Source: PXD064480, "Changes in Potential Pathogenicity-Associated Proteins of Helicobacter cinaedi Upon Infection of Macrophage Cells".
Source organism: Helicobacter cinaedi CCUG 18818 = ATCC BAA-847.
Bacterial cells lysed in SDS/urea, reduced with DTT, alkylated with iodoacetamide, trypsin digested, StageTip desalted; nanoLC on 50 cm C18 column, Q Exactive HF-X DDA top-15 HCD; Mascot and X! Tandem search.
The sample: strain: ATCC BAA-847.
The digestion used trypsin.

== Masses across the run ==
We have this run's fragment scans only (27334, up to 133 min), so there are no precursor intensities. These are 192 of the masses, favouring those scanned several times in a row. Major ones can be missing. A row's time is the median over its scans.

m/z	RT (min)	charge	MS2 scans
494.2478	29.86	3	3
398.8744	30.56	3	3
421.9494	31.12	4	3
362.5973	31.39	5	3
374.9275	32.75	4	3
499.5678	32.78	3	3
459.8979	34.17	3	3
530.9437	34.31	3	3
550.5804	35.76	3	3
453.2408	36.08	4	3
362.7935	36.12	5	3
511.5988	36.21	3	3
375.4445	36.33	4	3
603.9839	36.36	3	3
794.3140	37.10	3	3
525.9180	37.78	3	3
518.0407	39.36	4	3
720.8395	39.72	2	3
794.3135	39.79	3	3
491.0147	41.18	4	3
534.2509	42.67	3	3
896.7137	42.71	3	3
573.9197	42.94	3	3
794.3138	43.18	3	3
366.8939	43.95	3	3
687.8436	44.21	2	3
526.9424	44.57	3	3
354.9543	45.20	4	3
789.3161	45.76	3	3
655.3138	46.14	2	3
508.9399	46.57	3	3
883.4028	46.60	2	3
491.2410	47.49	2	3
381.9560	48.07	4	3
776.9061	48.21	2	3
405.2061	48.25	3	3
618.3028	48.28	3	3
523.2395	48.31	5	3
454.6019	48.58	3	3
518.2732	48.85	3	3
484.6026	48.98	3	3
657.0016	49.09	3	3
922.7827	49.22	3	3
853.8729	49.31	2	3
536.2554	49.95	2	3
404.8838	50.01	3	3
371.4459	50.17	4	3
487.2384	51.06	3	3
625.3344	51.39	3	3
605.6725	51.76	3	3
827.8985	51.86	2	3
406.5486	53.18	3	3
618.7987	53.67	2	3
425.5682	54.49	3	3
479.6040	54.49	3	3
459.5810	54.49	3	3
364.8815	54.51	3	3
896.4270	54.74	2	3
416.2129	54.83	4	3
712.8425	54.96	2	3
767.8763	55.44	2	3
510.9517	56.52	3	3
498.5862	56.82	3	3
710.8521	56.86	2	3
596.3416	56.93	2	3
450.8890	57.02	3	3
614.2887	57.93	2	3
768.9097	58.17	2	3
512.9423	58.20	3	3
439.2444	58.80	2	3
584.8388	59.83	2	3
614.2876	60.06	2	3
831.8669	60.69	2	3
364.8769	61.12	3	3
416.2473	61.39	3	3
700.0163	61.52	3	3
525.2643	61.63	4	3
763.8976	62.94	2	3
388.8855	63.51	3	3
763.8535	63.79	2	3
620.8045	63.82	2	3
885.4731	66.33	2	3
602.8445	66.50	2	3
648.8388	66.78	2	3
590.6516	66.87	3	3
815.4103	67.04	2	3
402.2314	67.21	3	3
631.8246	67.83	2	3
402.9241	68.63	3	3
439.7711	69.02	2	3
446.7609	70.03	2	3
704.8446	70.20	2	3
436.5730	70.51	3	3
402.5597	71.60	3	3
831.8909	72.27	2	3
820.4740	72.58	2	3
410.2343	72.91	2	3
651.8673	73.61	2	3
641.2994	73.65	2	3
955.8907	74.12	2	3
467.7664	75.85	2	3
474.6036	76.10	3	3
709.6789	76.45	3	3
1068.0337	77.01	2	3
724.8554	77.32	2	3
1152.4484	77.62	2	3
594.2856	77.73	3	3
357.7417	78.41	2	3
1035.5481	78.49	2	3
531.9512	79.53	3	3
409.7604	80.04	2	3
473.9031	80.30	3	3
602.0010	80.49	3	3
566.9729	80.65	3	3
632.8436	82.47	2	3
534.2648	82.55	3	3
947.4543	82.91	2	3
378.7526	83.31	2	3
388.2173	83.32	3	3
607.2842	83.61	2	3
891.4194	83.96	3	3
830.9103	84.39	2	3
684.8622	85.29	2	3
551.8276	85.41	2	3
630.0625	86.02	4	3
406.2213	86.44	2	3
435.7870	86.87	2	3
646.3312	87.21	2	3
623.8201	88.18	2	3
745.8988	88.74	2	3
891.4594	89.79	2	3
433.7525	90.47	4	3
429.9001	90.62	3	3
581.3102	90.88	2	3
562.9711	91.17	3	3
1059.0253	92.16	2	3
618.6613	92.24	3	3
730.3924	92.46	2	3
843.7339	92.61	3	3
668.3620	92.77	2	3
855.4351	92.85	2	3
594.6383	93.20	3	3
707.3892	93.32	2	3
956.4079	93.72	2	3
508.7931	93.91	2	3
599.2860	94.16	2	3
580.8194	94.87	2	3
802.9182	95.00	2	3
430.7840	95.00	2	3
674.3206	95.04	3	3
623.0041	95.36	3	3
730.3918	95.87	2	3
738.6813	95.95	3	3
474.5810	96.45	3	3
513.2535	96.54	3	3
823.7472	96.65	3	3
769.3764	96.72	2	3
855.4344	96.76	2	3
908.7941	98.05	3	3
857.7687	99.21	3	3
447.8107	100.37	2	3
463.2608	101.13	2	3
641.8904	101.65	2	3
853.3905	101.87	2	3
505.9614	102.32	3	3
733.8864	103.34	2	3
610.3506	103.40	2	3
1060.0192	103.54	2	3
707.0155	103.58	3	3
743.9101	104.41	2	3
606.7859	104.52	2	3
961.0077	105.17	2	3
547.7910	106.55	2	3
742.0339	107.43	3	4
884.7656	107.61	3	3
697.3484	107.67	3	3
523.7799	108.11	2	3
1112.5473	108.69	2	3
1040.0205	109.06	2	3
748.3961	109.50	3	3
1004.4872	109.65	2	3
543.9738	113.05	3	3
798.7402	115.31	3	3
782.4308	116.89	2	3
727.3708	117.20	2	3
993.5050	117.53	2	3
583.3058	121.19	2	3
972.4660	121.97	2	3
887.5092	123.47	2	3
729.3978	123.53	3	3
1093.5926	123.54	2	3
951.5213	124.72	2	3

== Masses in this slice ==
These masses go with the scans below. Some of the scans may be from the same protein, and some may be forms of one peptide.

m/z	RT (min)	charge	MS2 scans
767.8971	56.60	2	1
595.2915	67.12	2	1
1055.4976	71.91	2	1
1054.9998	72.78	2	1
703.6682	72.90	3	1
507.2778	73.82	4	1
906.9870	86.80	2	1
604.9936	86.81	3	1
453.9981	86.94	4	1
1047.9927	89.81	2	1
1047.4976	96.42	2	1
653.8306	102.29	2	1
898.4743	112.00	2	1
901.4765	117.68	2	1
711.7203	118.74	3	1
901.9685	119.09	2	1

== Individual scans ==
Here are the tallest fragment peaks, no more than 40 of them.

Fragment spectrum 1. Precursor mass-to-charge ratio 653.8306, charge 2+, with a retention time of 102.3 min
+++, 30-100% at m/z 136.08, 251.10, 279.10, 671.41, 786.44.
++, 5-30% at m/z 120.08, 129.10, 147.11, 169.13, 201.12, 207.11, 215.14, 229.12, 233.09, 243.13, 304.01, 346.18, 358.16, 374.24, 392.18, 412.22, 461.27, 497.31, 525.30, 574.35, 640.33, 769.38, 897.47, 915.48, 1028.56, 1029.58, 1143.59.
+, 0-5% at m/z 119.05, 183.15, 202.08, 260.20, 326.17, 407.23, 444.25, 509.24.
Fragment ions: y1 at 147.11 | y2 at 260.20 | y3 at 374.24 | y4 at 461.27 | y5 at 574.35 | y6 at 671.41 | y7 at 786.44 | y8 at 915.48 | y9 at 1028.56 | y10 at 1143.59 | b2 at 279.10 | b3 at 392.18 | y1-H2O at 129.10 | y4-NH3 at 444.25 | y8-H2O at 897.47 | a2 at 251.10 | LS internal at 201.12 | SN internal at 202.08 | LE-CO internal at 215.14 | DL internal at 229.12 | LE internal at 243.13 | DPL internal at 326.17 | DLE internal at 358.16 | PLSN internal at 412.22 | PLSNI internal at 525.30 | Y immonium at 136.08
Call: YDLEDPLSNIK, confident, 99%

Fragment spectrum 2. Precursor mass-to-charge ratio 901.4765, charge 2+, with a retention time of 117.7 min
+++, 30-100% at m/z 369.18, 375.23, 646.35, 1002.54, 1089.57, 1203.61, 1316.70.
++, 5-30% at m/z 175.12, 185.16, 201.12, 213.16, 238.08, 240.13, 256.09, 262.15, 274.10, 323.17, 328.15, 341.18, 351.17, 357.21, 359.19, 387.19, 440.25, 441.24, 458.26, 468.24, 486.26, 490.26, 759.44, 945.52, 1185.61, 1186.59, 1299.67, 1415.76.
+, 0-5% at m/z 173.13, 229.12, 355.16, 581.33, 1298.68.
Fragment ions: y1 at 175.12 | y2 at 262.15 | y3 at 375.23 | y4 at 490.26 | y6 at 646.35 | y7 at 759.44 | y8 at 945.52 | y9 at 1002.54 | y10 at 1089.57 | y11 at 1203.61 | y12 at 1316.70 | y13 at 1415.76 | b3 at 274.10 | b4 at 387.19 | b5 at 486.26 | y11-H2O at 1185.61 | y11-NH3 at 1186.59 | y12-H2O at 1298.68 | y12-NH3 at 1299.67 | b3-H2O at 256.09 | b4-H2O at 369.18 | b5-H2O at 468.24 | b6-H2O at 581.33 | a4 at 359.19 | a5 at 458.26 | SL-CO internal at 173.13 | LV-CO internal at 185.16 | SL internal at 201.12 | LV internal at 213.16 | DL internal at 229.12 | GSLV internal at 357.21
Call: EGSLVINSGWLGVDLSR, confident, 99%

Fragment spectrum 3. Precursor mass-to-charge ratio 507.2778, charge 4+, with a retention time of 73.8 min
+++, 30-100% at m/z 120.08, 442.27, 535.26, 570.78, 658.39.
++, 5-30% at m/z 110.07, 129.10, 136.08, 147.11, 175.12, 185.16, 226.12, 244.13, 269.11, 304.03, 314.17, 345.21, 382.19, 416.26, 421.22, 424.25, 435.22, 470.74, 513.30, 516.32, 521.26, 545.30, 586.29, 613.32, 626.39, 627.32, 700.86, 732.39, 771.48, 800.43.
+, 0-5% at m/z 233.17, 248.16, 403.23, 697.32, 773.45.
Fragment ions: y1 at 147.11 | y2 at 248.16 | y3 at 345.21 | y4 at 442.27 | y5 at 513.30 | y6 at 626.39 | y7 at 773.45 | b8++ at 435.22 | b9++ at 470.74 | b10++ at 535.26 | b11++ at 570.78 | b12++ at 627.32 | b13++ at 700.86 | y1-H2O at 129.10 | y4-H2O at 424.25 | b6-H2O at 613.32 | AAT-H2O internal at 226.12 | AAT internal at 244.13 | EAI internal at 314.17 | H immonium at 110.07 | F immonium at 120.08
Call: GRQFAATHAEAIFIAPPTK, confident, 99%

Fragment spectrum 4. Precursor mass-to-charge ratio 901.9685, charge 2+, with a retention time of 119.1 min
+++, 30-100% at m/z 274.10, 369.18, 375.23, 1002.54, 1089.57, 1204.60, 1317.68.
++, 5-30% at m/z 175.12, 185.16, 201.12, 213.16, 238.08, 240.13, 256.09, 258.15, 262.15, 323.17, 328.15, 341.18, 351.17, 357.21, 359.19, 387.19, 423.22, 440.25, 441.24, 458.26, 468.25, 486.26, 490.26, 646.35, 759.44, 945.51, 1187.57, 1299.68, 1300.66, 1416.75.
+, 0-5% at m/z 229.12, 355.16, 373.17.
Against scan 2, the neutral mass is about 0.98 Da heavier. Shared peaks include that scan's y2, y3, y4, y6, y7, y8, y9 and y10. Shifted by that mass: scan 2's y11 to 1204.60, y12 to 1317.68, y13 to 1416.75.
Fragment ions: y1 at 175.12 | y2 at 262.15 | y3 at 375.23 | y4 at 490.26 | y6 at 646.35 | y7 at 759.44 | y8 at 945.51 | y9 at 1002.54 | y10 at 1089.57 | y11 at 1204.60 | y12 at 1317.68 | y13 at 1416.75 | b3 at 274.10 | b4 at 387.19 | b5 at 486.26 | y11-NH3 at 1187.57 | y12-H2O at 1299.68 | y12-NH3 at 1300.66 | b3-H2O at 256.09 | b4-H2O at 369.18 | b5-H2O at 468.25 | a4 at 359.19 | a5 at 458.26 | LV-CO internal at 185.16 | SL internal at 201.12 | LV internal at 213.16 | IN[Deamidated] internal at 229.12 | GSL-H2O internal at 240.13 | GSL internal at 258.15 | GSLV internal at 357.21 | IN[Deamidated]SG internal at 373.17
Call: EGSLVIN[Deamidated]SGWLGVDLSR, confident, 99%

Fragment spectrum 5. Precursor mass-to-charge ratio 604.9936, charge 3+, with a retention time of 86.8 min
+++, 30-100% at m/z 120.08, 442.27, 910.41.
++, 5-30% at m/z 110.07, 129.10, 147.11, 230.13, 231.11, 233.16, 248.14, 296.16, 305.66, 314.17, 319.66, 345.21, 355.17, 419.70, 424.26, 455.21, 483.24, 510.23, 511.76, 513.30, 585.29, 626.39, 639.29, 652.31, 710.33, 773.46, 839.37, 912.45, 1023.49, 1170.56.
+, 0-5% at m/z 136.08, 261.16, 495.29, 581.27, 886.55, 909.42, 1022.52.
Compared with scan 3, this peptide measures about 213.12 Da lighter. Recurring here: that scan's y1, y3, y4, y5, y6 and y7.
Fragment ions: y1 at 147.11 | y3 at 345.21 | y4 at 442.27 | y5 at 513.30 | y6 at 626.39 | y7 at 773.46 | y8 at 886.55 | y1-H2O at 129.10 | y4-H2O at 424.26 | y5-H2O at 495.29 | b6-NH3 at 639.29 | b6-H2O++ at 319.66 | b7-NH3 at 710.33 | b7-H2O++ at 355.17 | b8-NH3 at 839.37 | b8-H2O++ at 419.70 | b9-H2O at 909.42 | b9-NH3 at 910.41 | b9-H2O++ at 455.21 | b10-NH3 at 1023.49 | b10-H2O++ at 511.76 | b11-NH3 at 1170.56 | b11-H2O++ at 585.29 | a2 at 248.14 | IF-CO internal at 233.16 | IF internal at 261.16 | PPT internal at 296.16 | EAI internal at 314.17 | H immonium at 110.07 | F immonium at 120.08
Call: QFAATHAEAIFIAPPTK, probable, 90%

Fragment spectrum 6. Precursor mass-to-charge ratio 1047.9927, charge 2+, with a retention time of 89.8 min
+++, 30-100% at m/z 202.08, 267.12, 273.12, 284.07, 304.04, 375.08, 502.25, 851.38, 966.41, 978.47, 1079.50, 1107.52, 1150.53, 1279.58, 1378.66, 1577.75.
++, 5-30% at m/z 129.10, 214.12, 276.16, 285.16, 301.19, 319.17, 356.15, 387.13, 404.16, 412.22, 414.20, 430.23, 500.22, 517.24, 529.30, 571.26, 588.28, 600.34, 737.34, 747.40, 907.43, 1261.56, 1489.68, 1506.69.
Fragment ions: y3 at 319.17 | y7 at 737.34 | y8 at 851.38 | y9 at 966.41 | y10 at 1079.50 | y11 at 1150.53 | y12 at 1279.58 | y13 at 1378.66 | y14 at 1506.69 | y15 at 1577.75 | b2 at 202.08 | b3 at 273.12 | b4 at 404.16 | b5 at 517.24 | b6 at 588.28 | y12-H2O at 1261.56 | y14-NH3 at 1489.68 | b4-NH3 at 387.13 | b5-NH3 at 500.22 | b6-NH3 at 571.26 | ALN[Deamidated]N internal at 414.20
Call: SNAMLAQVEALN[Deamidated]NSTTESGR isolated at M+1, probable, 85%

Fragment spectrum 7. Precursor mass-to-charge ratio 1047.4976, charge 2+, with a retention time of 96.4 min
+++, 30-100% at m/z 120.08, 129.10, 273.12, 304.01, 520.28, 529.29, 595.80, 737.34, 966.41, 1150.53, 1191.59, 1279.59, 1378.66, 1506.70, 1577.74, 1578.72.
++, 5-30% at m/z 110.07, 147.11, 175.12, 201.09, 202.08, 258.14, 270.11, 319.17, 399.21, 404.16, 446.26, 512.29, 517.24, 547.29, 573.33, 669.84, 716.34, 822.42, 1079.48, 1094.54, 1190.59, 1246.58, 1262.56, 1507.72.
Fragment ions: y1 at 175.12 | y3 at 319.17 | y7 at 737.34 | y9 at 966.41 | y10 at 1079.48 | y11 at 1150.53 | y12 at 1279.59 | y13 at 1378.66 | y14 at 1506.70 | y15 at 1577.74 | b2 at 202.08 | b3 at 273.12 | b4 at 404.16 | b5 at 517.24 | b7 at 716.34 | y12-NH3 at 1262.56 | EA internal at 201.09
Call: SNAMLAQVEALNN[Deamidated]STTESGR, probable, 85%; else SNAMLAQVEALN[Deamidated]NSTTESGR, unlikely, 15%

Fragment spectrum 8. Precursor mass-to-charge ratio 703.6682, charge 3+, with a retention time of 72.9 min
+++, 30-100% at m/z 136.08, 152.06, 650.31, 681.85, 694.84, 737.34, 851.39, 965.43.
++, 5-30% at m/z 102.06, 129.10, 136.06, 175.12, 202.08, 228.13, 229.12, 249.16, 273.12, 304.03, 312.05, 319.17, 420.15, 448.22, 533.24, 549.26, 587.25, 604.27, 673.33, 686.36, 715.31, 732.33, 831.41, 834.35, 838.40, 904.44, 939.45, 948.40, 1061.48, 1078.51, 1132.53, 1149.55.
Relative to scan 7, this peptide measures about 15.00 Da heavier. Recurring here: that scan's b2, b3, y1, y3 and y7.
Fragment ions: y1 at 175.12 | y3 at 319.17 | y4 at 448.22 | y5 at 549.26 | y6 at 650.31 | y7 at 737.34 | y8 at 851.39 | y9 at 965.43 | y10 at 1078.51 | y11 at 1149.55 | b2 at 202.08 | b3 at 273.12 | b4 at 420.15 | b5 at 533.24 | b6 at 604.27 | b7 at 732.33 | b8 at 831.41 | y8-NH3 at 834.35 | y9-NH3 at 948.40 | y10-NH3 at 1061.48 | y11-NH3 at 1132.53 | b6-NH3 at 587.25 | b7-NH3 at 715.31 | QV internal at 228.13 | VE internal at 229.12 | E immonium at 102.06
Call: SNAM[Oxidation]LAQVEALNNSTTESGR, confident, 99%

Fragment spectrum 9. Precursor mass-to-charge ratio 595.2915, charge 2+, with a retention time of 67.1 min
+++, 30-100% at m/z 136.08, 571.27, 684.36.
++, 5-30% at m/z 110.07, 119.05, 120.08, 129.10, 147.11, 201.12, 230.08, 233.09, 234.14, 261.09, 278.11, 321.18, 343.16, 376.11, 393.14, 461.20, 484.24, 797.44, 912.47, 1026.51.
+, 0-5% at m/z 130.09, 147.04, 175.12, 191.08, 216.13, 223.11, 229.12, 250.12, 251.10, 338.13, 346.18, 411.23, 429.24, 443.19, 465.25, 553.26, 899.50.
Fragment ions: y1 at 147.11 | y2 at 234.14 | y3 at 321.18 | y4 at 484.24 | y5 at 571.27 | y6 at 684.36 | y7 at 797.44 | y8 at 912.47 | y9 at 1026.51 | b2 at 278.11 | b3 at 393.14 | y1-H2O at 129.10 | y1-NH3 at 130.09 | y2-H2O at 216.13 | y5-H2O at 553.26 | b2-NH3 at 261.09 | b3-NH3 at 376.11 | a2 at 250.12 | LS internal at 201.12 | SY-CO internal at 223.11 | DL internal at 229.12 | ND internal at 230.08 | SY-H2O internal at 233.09 | SY internal at 251.10 | SYS internal at 338.13 | NDL internal at 343.16 | Y immonium at 136.08
Call: YNDLLSYSSK, confident, 99%

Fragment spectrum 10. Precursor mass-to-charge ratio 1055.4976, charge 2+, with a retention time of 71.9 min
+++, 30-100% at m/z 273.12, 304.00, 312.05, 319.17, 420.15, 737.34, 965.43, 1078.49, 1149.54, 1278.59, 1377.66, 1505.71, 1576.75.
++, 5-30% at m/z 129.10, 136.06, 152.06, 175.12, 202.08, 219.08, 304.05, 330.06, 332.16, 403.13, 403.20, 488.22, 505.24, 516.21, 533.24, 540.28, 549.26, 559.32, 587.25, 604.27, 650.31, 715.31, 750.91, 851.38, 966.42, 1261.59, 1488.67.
Fragment ions: y1 at 175.12 | y3 at 319.17 | y5 at 549.26 | y6 at 650.31 | y7 at 737.34 | y8 at 851.38 | y9 at 965.43 | y10 at 1078.49 | y11 at 1149.54 | y12 at 1278.59 | y13 at 1377.66 | y14 at 1505.71 | y15 at 1576.75 | b2 at 202.08 | b3 at 273.12 | b4 at 420.15 | b5 at 533.24 | b6 at 604.27 | y14-NH3 at 1488.67 | b4-NH3 at 403.13 | b5-NH3 at 516.21 | b6-CH4SO at 540.28 | b6-NH3 at 587.25 | b7-NH3 at 715.31 | a5 at 505.24 | AM[Oxidation] internal at 219.08 | AM[Oxidation]L internal at 332.16
Call: SNAM[Oxidation]LAQVEALNNSTTESGR isolated at M+1, confident, 99%

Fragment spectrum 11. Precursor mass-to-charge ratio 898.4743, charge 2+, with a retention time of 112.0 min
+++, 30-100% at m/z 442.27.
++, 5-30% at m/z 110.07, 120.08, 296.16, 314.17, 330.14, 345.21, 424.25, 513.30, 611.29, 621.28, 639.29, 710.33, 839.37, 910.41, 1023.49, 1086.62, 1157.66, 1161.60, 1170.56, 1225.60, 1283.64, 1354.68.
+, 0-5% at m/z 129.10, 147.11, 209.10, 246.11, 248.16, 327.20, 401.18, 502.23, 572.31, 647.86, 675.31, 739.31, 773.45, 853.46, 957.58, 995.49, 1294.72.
Against scan 5, the neutral mass is about 17.02 Da lighter. The peaks in common include scan 5's y1, y3, y4, y5 and y7.
Fragment ions: y1 at 147.11 | y2 at 248.16 | y3 at 345.21 | y4 at 442.27 | y5 at 513.30 | y7 at 773.45 | y9 at 957.58 | y10 at 1086.62 | y11 at 1157.66 | y12 at 1294.72 | y12++ at 647.86 | b3 at 330.14 | b4 at 401.18 | b5 at 502.23 | b6 at 639.29 | b7 at 710.33 | b8 at 839.37 | b9 at 910.41 | b10 at 1023.49 | b11 at 1170.56 | b12 at 1283.64 | b13 at 1354.68 | y1-H2O at 129.10 | y3-H2O at 327.20 | y4-H2O at 424.25 | b6-H2O at 621.28 | a6 at 611.29 | a10 at 995.49 | HA internal at 209.10 | PPT internal at 296.16 | EAI internal at 314.17 | H immonium at 110.07 | F immonium at 120.08
Call: [Gln->pyro-Glu]-QFAATHAEAIFIAPPTK, confident, 99%
Further peaks fit a co-eluting peptide: SGTLNVPYIIGMGEAM[Oxidation]K (2+, m/z 898.95): b3 at 246.11 | b6 at 572.31 | y7 at 739.31 | y11 at 1225.60

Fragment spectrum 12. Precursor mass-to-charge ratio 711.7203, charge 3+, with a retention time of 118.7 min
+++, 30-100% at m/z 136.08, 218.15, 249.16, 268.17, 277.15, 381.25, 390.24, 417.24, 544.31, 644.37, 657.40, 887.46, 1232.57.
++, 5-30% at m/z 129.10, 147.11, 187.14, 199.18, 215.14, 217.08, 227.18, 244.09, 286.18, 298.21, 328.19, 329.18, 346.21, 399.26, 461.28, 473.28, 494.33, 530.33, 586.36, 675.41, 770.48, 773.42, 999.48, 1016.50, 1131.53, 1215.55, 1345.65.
Fragment ions: y1 at 147.11 | y2 at 218.15 | y3 at 346.21 | y4 at 417.24 | y5 at 530.33 | y6 at 644.37 | y7 at 773.42 | y8 at 887.46 | y9 at 1016.50 | y10 at 1131.53 | y11 at 1232.57 | y12 at 1345.65 | b2 at 277.15 | b3 at 390.24 | b6 at 675.41 | y1-H2O at 129.10 | y3-NH3 at 329.18 | y9-NH3 at 999.48 | y11-NH3 at 1215.55 | b6-H2O at 657.40 | b7-H2O at 770.48 | a2 at 249.16 | TI-CO internal at 187.14 | IL-CO internal at 199.18 | TI internal at 215.14 | TD internal at 217.08 | IL internal at 227.18 | EN internal at 244.09 | LAT-H2O internal at 268.17 | LAT internal at 286.18 | ILA internal at 298.21 | ILAT internal at 399.26 | YILA internal at 461.28 | Y immonium at 136.08
Call: IYILATIITDENENLAQAK, confident, 99%

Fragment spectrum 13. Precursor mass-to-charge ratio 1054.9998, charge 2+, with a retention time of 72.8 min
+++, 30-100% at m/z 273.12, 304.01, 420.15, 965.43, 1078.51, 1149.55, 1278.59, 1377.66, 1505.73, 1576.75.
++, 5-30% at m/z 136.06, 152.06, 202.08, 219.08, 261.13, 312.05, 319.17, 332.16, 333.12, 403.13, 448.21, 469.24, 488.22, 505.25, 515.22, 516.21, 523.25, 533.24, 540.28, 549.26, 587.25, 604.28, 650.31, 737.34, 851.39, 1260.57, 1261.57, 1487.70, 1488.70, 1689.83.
Same neutral mass as scan 8, at another charge and at about the same time. Recurring here: scan 8's y4, y5, y6, y7, y8, y9, y10 and y11.
Fragment ions: y3 at 319.17 | y4 at 448.21 | y5 at 549.26 | y6 at 650.31 | y7 at 737.34 | y8 at 851.39 | y9 at 965.43 | y10 at 1078.51 | y11 at 1149.55 | y12 at 1278.59 | y13 at 1377.66 | y14 at 1505.73 | y15 at 1576.75 | y16 at 1689.83 | b2 at 202.08 | b3 at 273.12 | b4 at 420.15 | b5 at 533.24 | b6 at 604.28 | y12-NH3 at 1261.57 | y14-H2O at 1487.70 | y14-NH3 at 1488.70 | b4-NH3 at 403.13 | b5-CH4SO at 469.24 | b5-H2O at 515.22 | b5-NH3 at 516.21 | b6-CH4SO at 540.28 | b6-NH3 at 587.25 | a5 at 505.25 | AM[Oxidation] internal at 219.08 | M[Oxidation]L internal at 261.13 | AM[Oxidation]L internal at 332.16 | NAM[Oxidation] internal at 333.12
Call: SNAM[Oxidation]LAQVEALNNSTTESGR, confident, 99%

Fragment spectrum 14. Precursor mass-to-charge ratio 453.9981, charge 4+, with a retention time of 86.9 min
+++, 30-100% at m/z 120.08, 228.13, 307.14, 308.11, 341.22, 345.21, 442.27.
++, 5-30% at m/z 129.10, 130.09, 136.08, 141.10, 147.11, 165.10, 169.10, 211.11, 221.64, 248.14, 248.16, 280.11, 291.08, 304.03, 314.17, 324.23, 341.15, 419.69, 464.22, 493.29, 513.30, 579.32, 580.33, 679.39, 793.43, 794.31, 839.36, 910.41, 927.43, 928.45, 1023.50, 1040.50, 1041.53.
Same neutral mass as scan 5, in a different charge state and at about the same time. The peaks in common include that scan's y1, y3, y4 and y5.
Fragment ions: y1 at 147.11 | y2 at 248.16 | y3 at 345.21 | y4 at 442.27 | y4++ at 221.64 | y5 at 513.30 | y11++ at 579.32 | b9 at 927.43 | b9++ at 464.22 | b10 at 1040.50 | y1-H2O at 129.10 | y1-NH3 at 130.09 | b8-NH3 at 839.36 | b8-H2O++ at 419.69 | b9-NH3 at 910.41 | b10-NH3 at 1023.50 | a2 at 248.14 | AP-CO internal at 141.10 | AP internal at 169.10 | EAI internal at 314.17 | F immonium at 120.08
Call: QFAATHAEAIFIAPPTK, confident, 99%

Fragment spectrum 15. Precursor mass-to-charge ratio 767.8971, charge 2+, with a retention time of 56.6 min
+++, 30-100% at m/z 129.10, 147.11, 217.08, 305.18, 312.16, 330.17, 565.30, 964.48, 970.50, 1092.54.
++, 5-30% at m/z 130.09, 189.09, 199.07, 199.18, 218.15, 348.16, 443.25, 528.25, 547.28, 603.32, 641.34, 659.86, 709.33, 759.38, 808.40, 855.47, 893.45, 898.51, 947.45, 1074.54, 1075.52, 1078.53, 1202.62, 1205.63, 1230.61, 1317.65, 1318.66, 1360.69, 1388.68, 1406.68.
Fragment ions: y1 at 147.11 | y2 at 218.15 | y3 at 305.18 | y5 at 565.30 | y8 at 893.45 | y9 at 964.48 | y10 at 1092.54 | y11 at 1205.63 | y11++ at 603.32 | y12++ at 659.86 | b2 at 217.08 | b3 at 330.17 | b4 at 443.25 | b8 at 855.47 | b9 at 970.50 | b11 at 1230.61 | b12 at 1317.65 | b13 at 1388.68 | y1-H2O at 129.10 | y1-NH3 at 130.09 | y5-H2O at 547.28 | y9-NH3 at 947.45 | y10-H2O at 1074.54 | y10-NH3 at 1075.52 | b2-H2O at 199.07 | b3-H2O at 312.16 | a2 at 189.09 | a11 at 1202.62 | a13 at 1360.69 | p-NH3++ at 759.38 | PYS internal at 348.16 | b12 isotope at 1318.66
Call: DTLIQAGRDPYSAK, confident, 99%

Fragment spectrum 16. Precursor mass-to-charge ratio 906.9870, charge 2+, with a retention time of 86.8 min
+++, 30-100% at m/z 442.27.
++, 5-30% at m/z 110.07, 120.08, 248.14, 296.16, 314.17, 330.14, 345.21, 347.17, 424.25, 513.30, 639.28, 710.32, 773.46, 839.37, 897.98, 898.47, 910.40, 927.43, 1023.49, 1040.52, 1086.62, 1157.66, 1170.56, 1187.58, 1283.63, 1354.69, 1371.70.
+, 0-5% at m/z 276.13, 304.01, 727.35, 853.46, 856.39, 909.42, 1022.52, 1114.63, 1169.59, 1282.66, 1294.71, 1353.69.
The same neutral mass as scan 5, at another charge and at about the same time. The peaks in common include that scan's y3, y4, y5 and y7.
Fragment ions: y3 at 345.21 | y4 at 442.27 | y5 at 513.30 | y7 at 773.46 | y10 at 1086.62 | y11 at 1157.66 | y12 at 1294.71 | b2 at 276.13 | b3 at 347.17 | b7 at 727.35 | b8 at 856.39 | b9 at 927.43 | b10 at 1040.52 | b11 at 1187.58 | b13 at 1371.70 | y4-H2O at 424.25 | b3-NH3 at 330.14 | b6-NH3 at 639.28 | b7-NH3 at 710.32 | b8-NH3 at 839.37 | b9-H2O at 909.42 | b9-NH3 at 910.40 | b10-NH3 at 1023.49 | b11-NH3 at 1170.56 | b12-H2O at 1282.66 | b12-NH3 at 1283.63 | b13-H2O at 1353.69 | b13-NH3 at 1354.69 | a2 at 248.14 | p-H2O++ at 897.98 | p-NH3++ at 898.47 | PPT internal at 296.16 | EAI internal at 314.17 | H immonium at 110.07 | F immonium at 120.08
Call: QFAATHAEAIFIAPPTK, confident, 99%

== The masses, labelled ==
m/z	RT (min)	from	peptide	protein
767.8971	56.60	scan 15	DTLIQAGRDPYSAK	Monooxygenase (A0AAI8QHA4)
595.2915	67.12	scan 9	YNDLLSYSSK	Monooxygenase (A0AAI8QHA4)
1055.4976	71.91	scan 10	SNAM[Oxidation]LAQVEALNNSTTESGR isolated at M+1	Monooxygenase (A0AAI8QHA4)
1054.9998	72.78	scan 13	SNAM[Oxidation]LAQVEALNNSTTESGR	Monooxygenase (A0AAI8QHA4)
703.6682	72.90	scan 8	SNAM[Oxidation]LAQVEALNNSTTESGR	Monooxygenase (A0AAI8QHA4)
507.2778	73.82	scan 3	GRQFAATHAEAIFIAPPTK	Monooxygenase (A0AAI8QHA4)
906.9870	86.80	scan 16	QFAATHAEAIFIAPPTK	Monooxygenase (A0AAI8QHA4)
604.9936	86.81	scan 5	QFAATHAEAIFIAPPTK	Monooxygenase (A0AAI8QHA4)
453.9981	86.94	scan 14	QFAATHAEAIFIAPPTK	Monooxygenase (A0AAI8QHA4)
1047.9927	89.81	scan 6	SNAMLAQVEALN[Deamidated]NSTTESGR isolated at M+1	Monooxygenase (A0AAI8QHA4)
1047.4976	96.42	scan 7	SNAMLAQVEALNN[Deamidated]STTESGR (site uncertain)	Monooxygenase (A0AAI8QHA4)
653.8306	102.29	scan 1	YDLEDPLSNIK	Monooxygenase (A0AAI8QHA4)
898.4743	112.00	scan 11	[Gln->pyro-Glu]-QFAATHAEAIFIAPPTK	Monooxygenase (A0AAI8QHA4)
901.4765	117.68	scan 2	EGSLVINSGWLGVDLSR	Monooxygenase (A0AAI8QHA4)
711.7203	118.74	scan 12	IYILATIITDENENLAQAK	Monooxygenase (A0AAI8QHA4)
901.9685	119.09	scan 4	EGSLVIN[Deamidated]SGWLGVDLSR	Monooxygenase (A0AAI8QHA4)

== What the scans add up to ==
- Scans 1, 2, 3, 4, 5, 6, 7, 8, 9, 10, 11, 12, 13, 14, 15 and 16: 8 peptides of Monooxygenase (HCBAA847_2291, A0AAI8QHA4). These scans cover residues 234-252 and 264-354 of its 482 residues.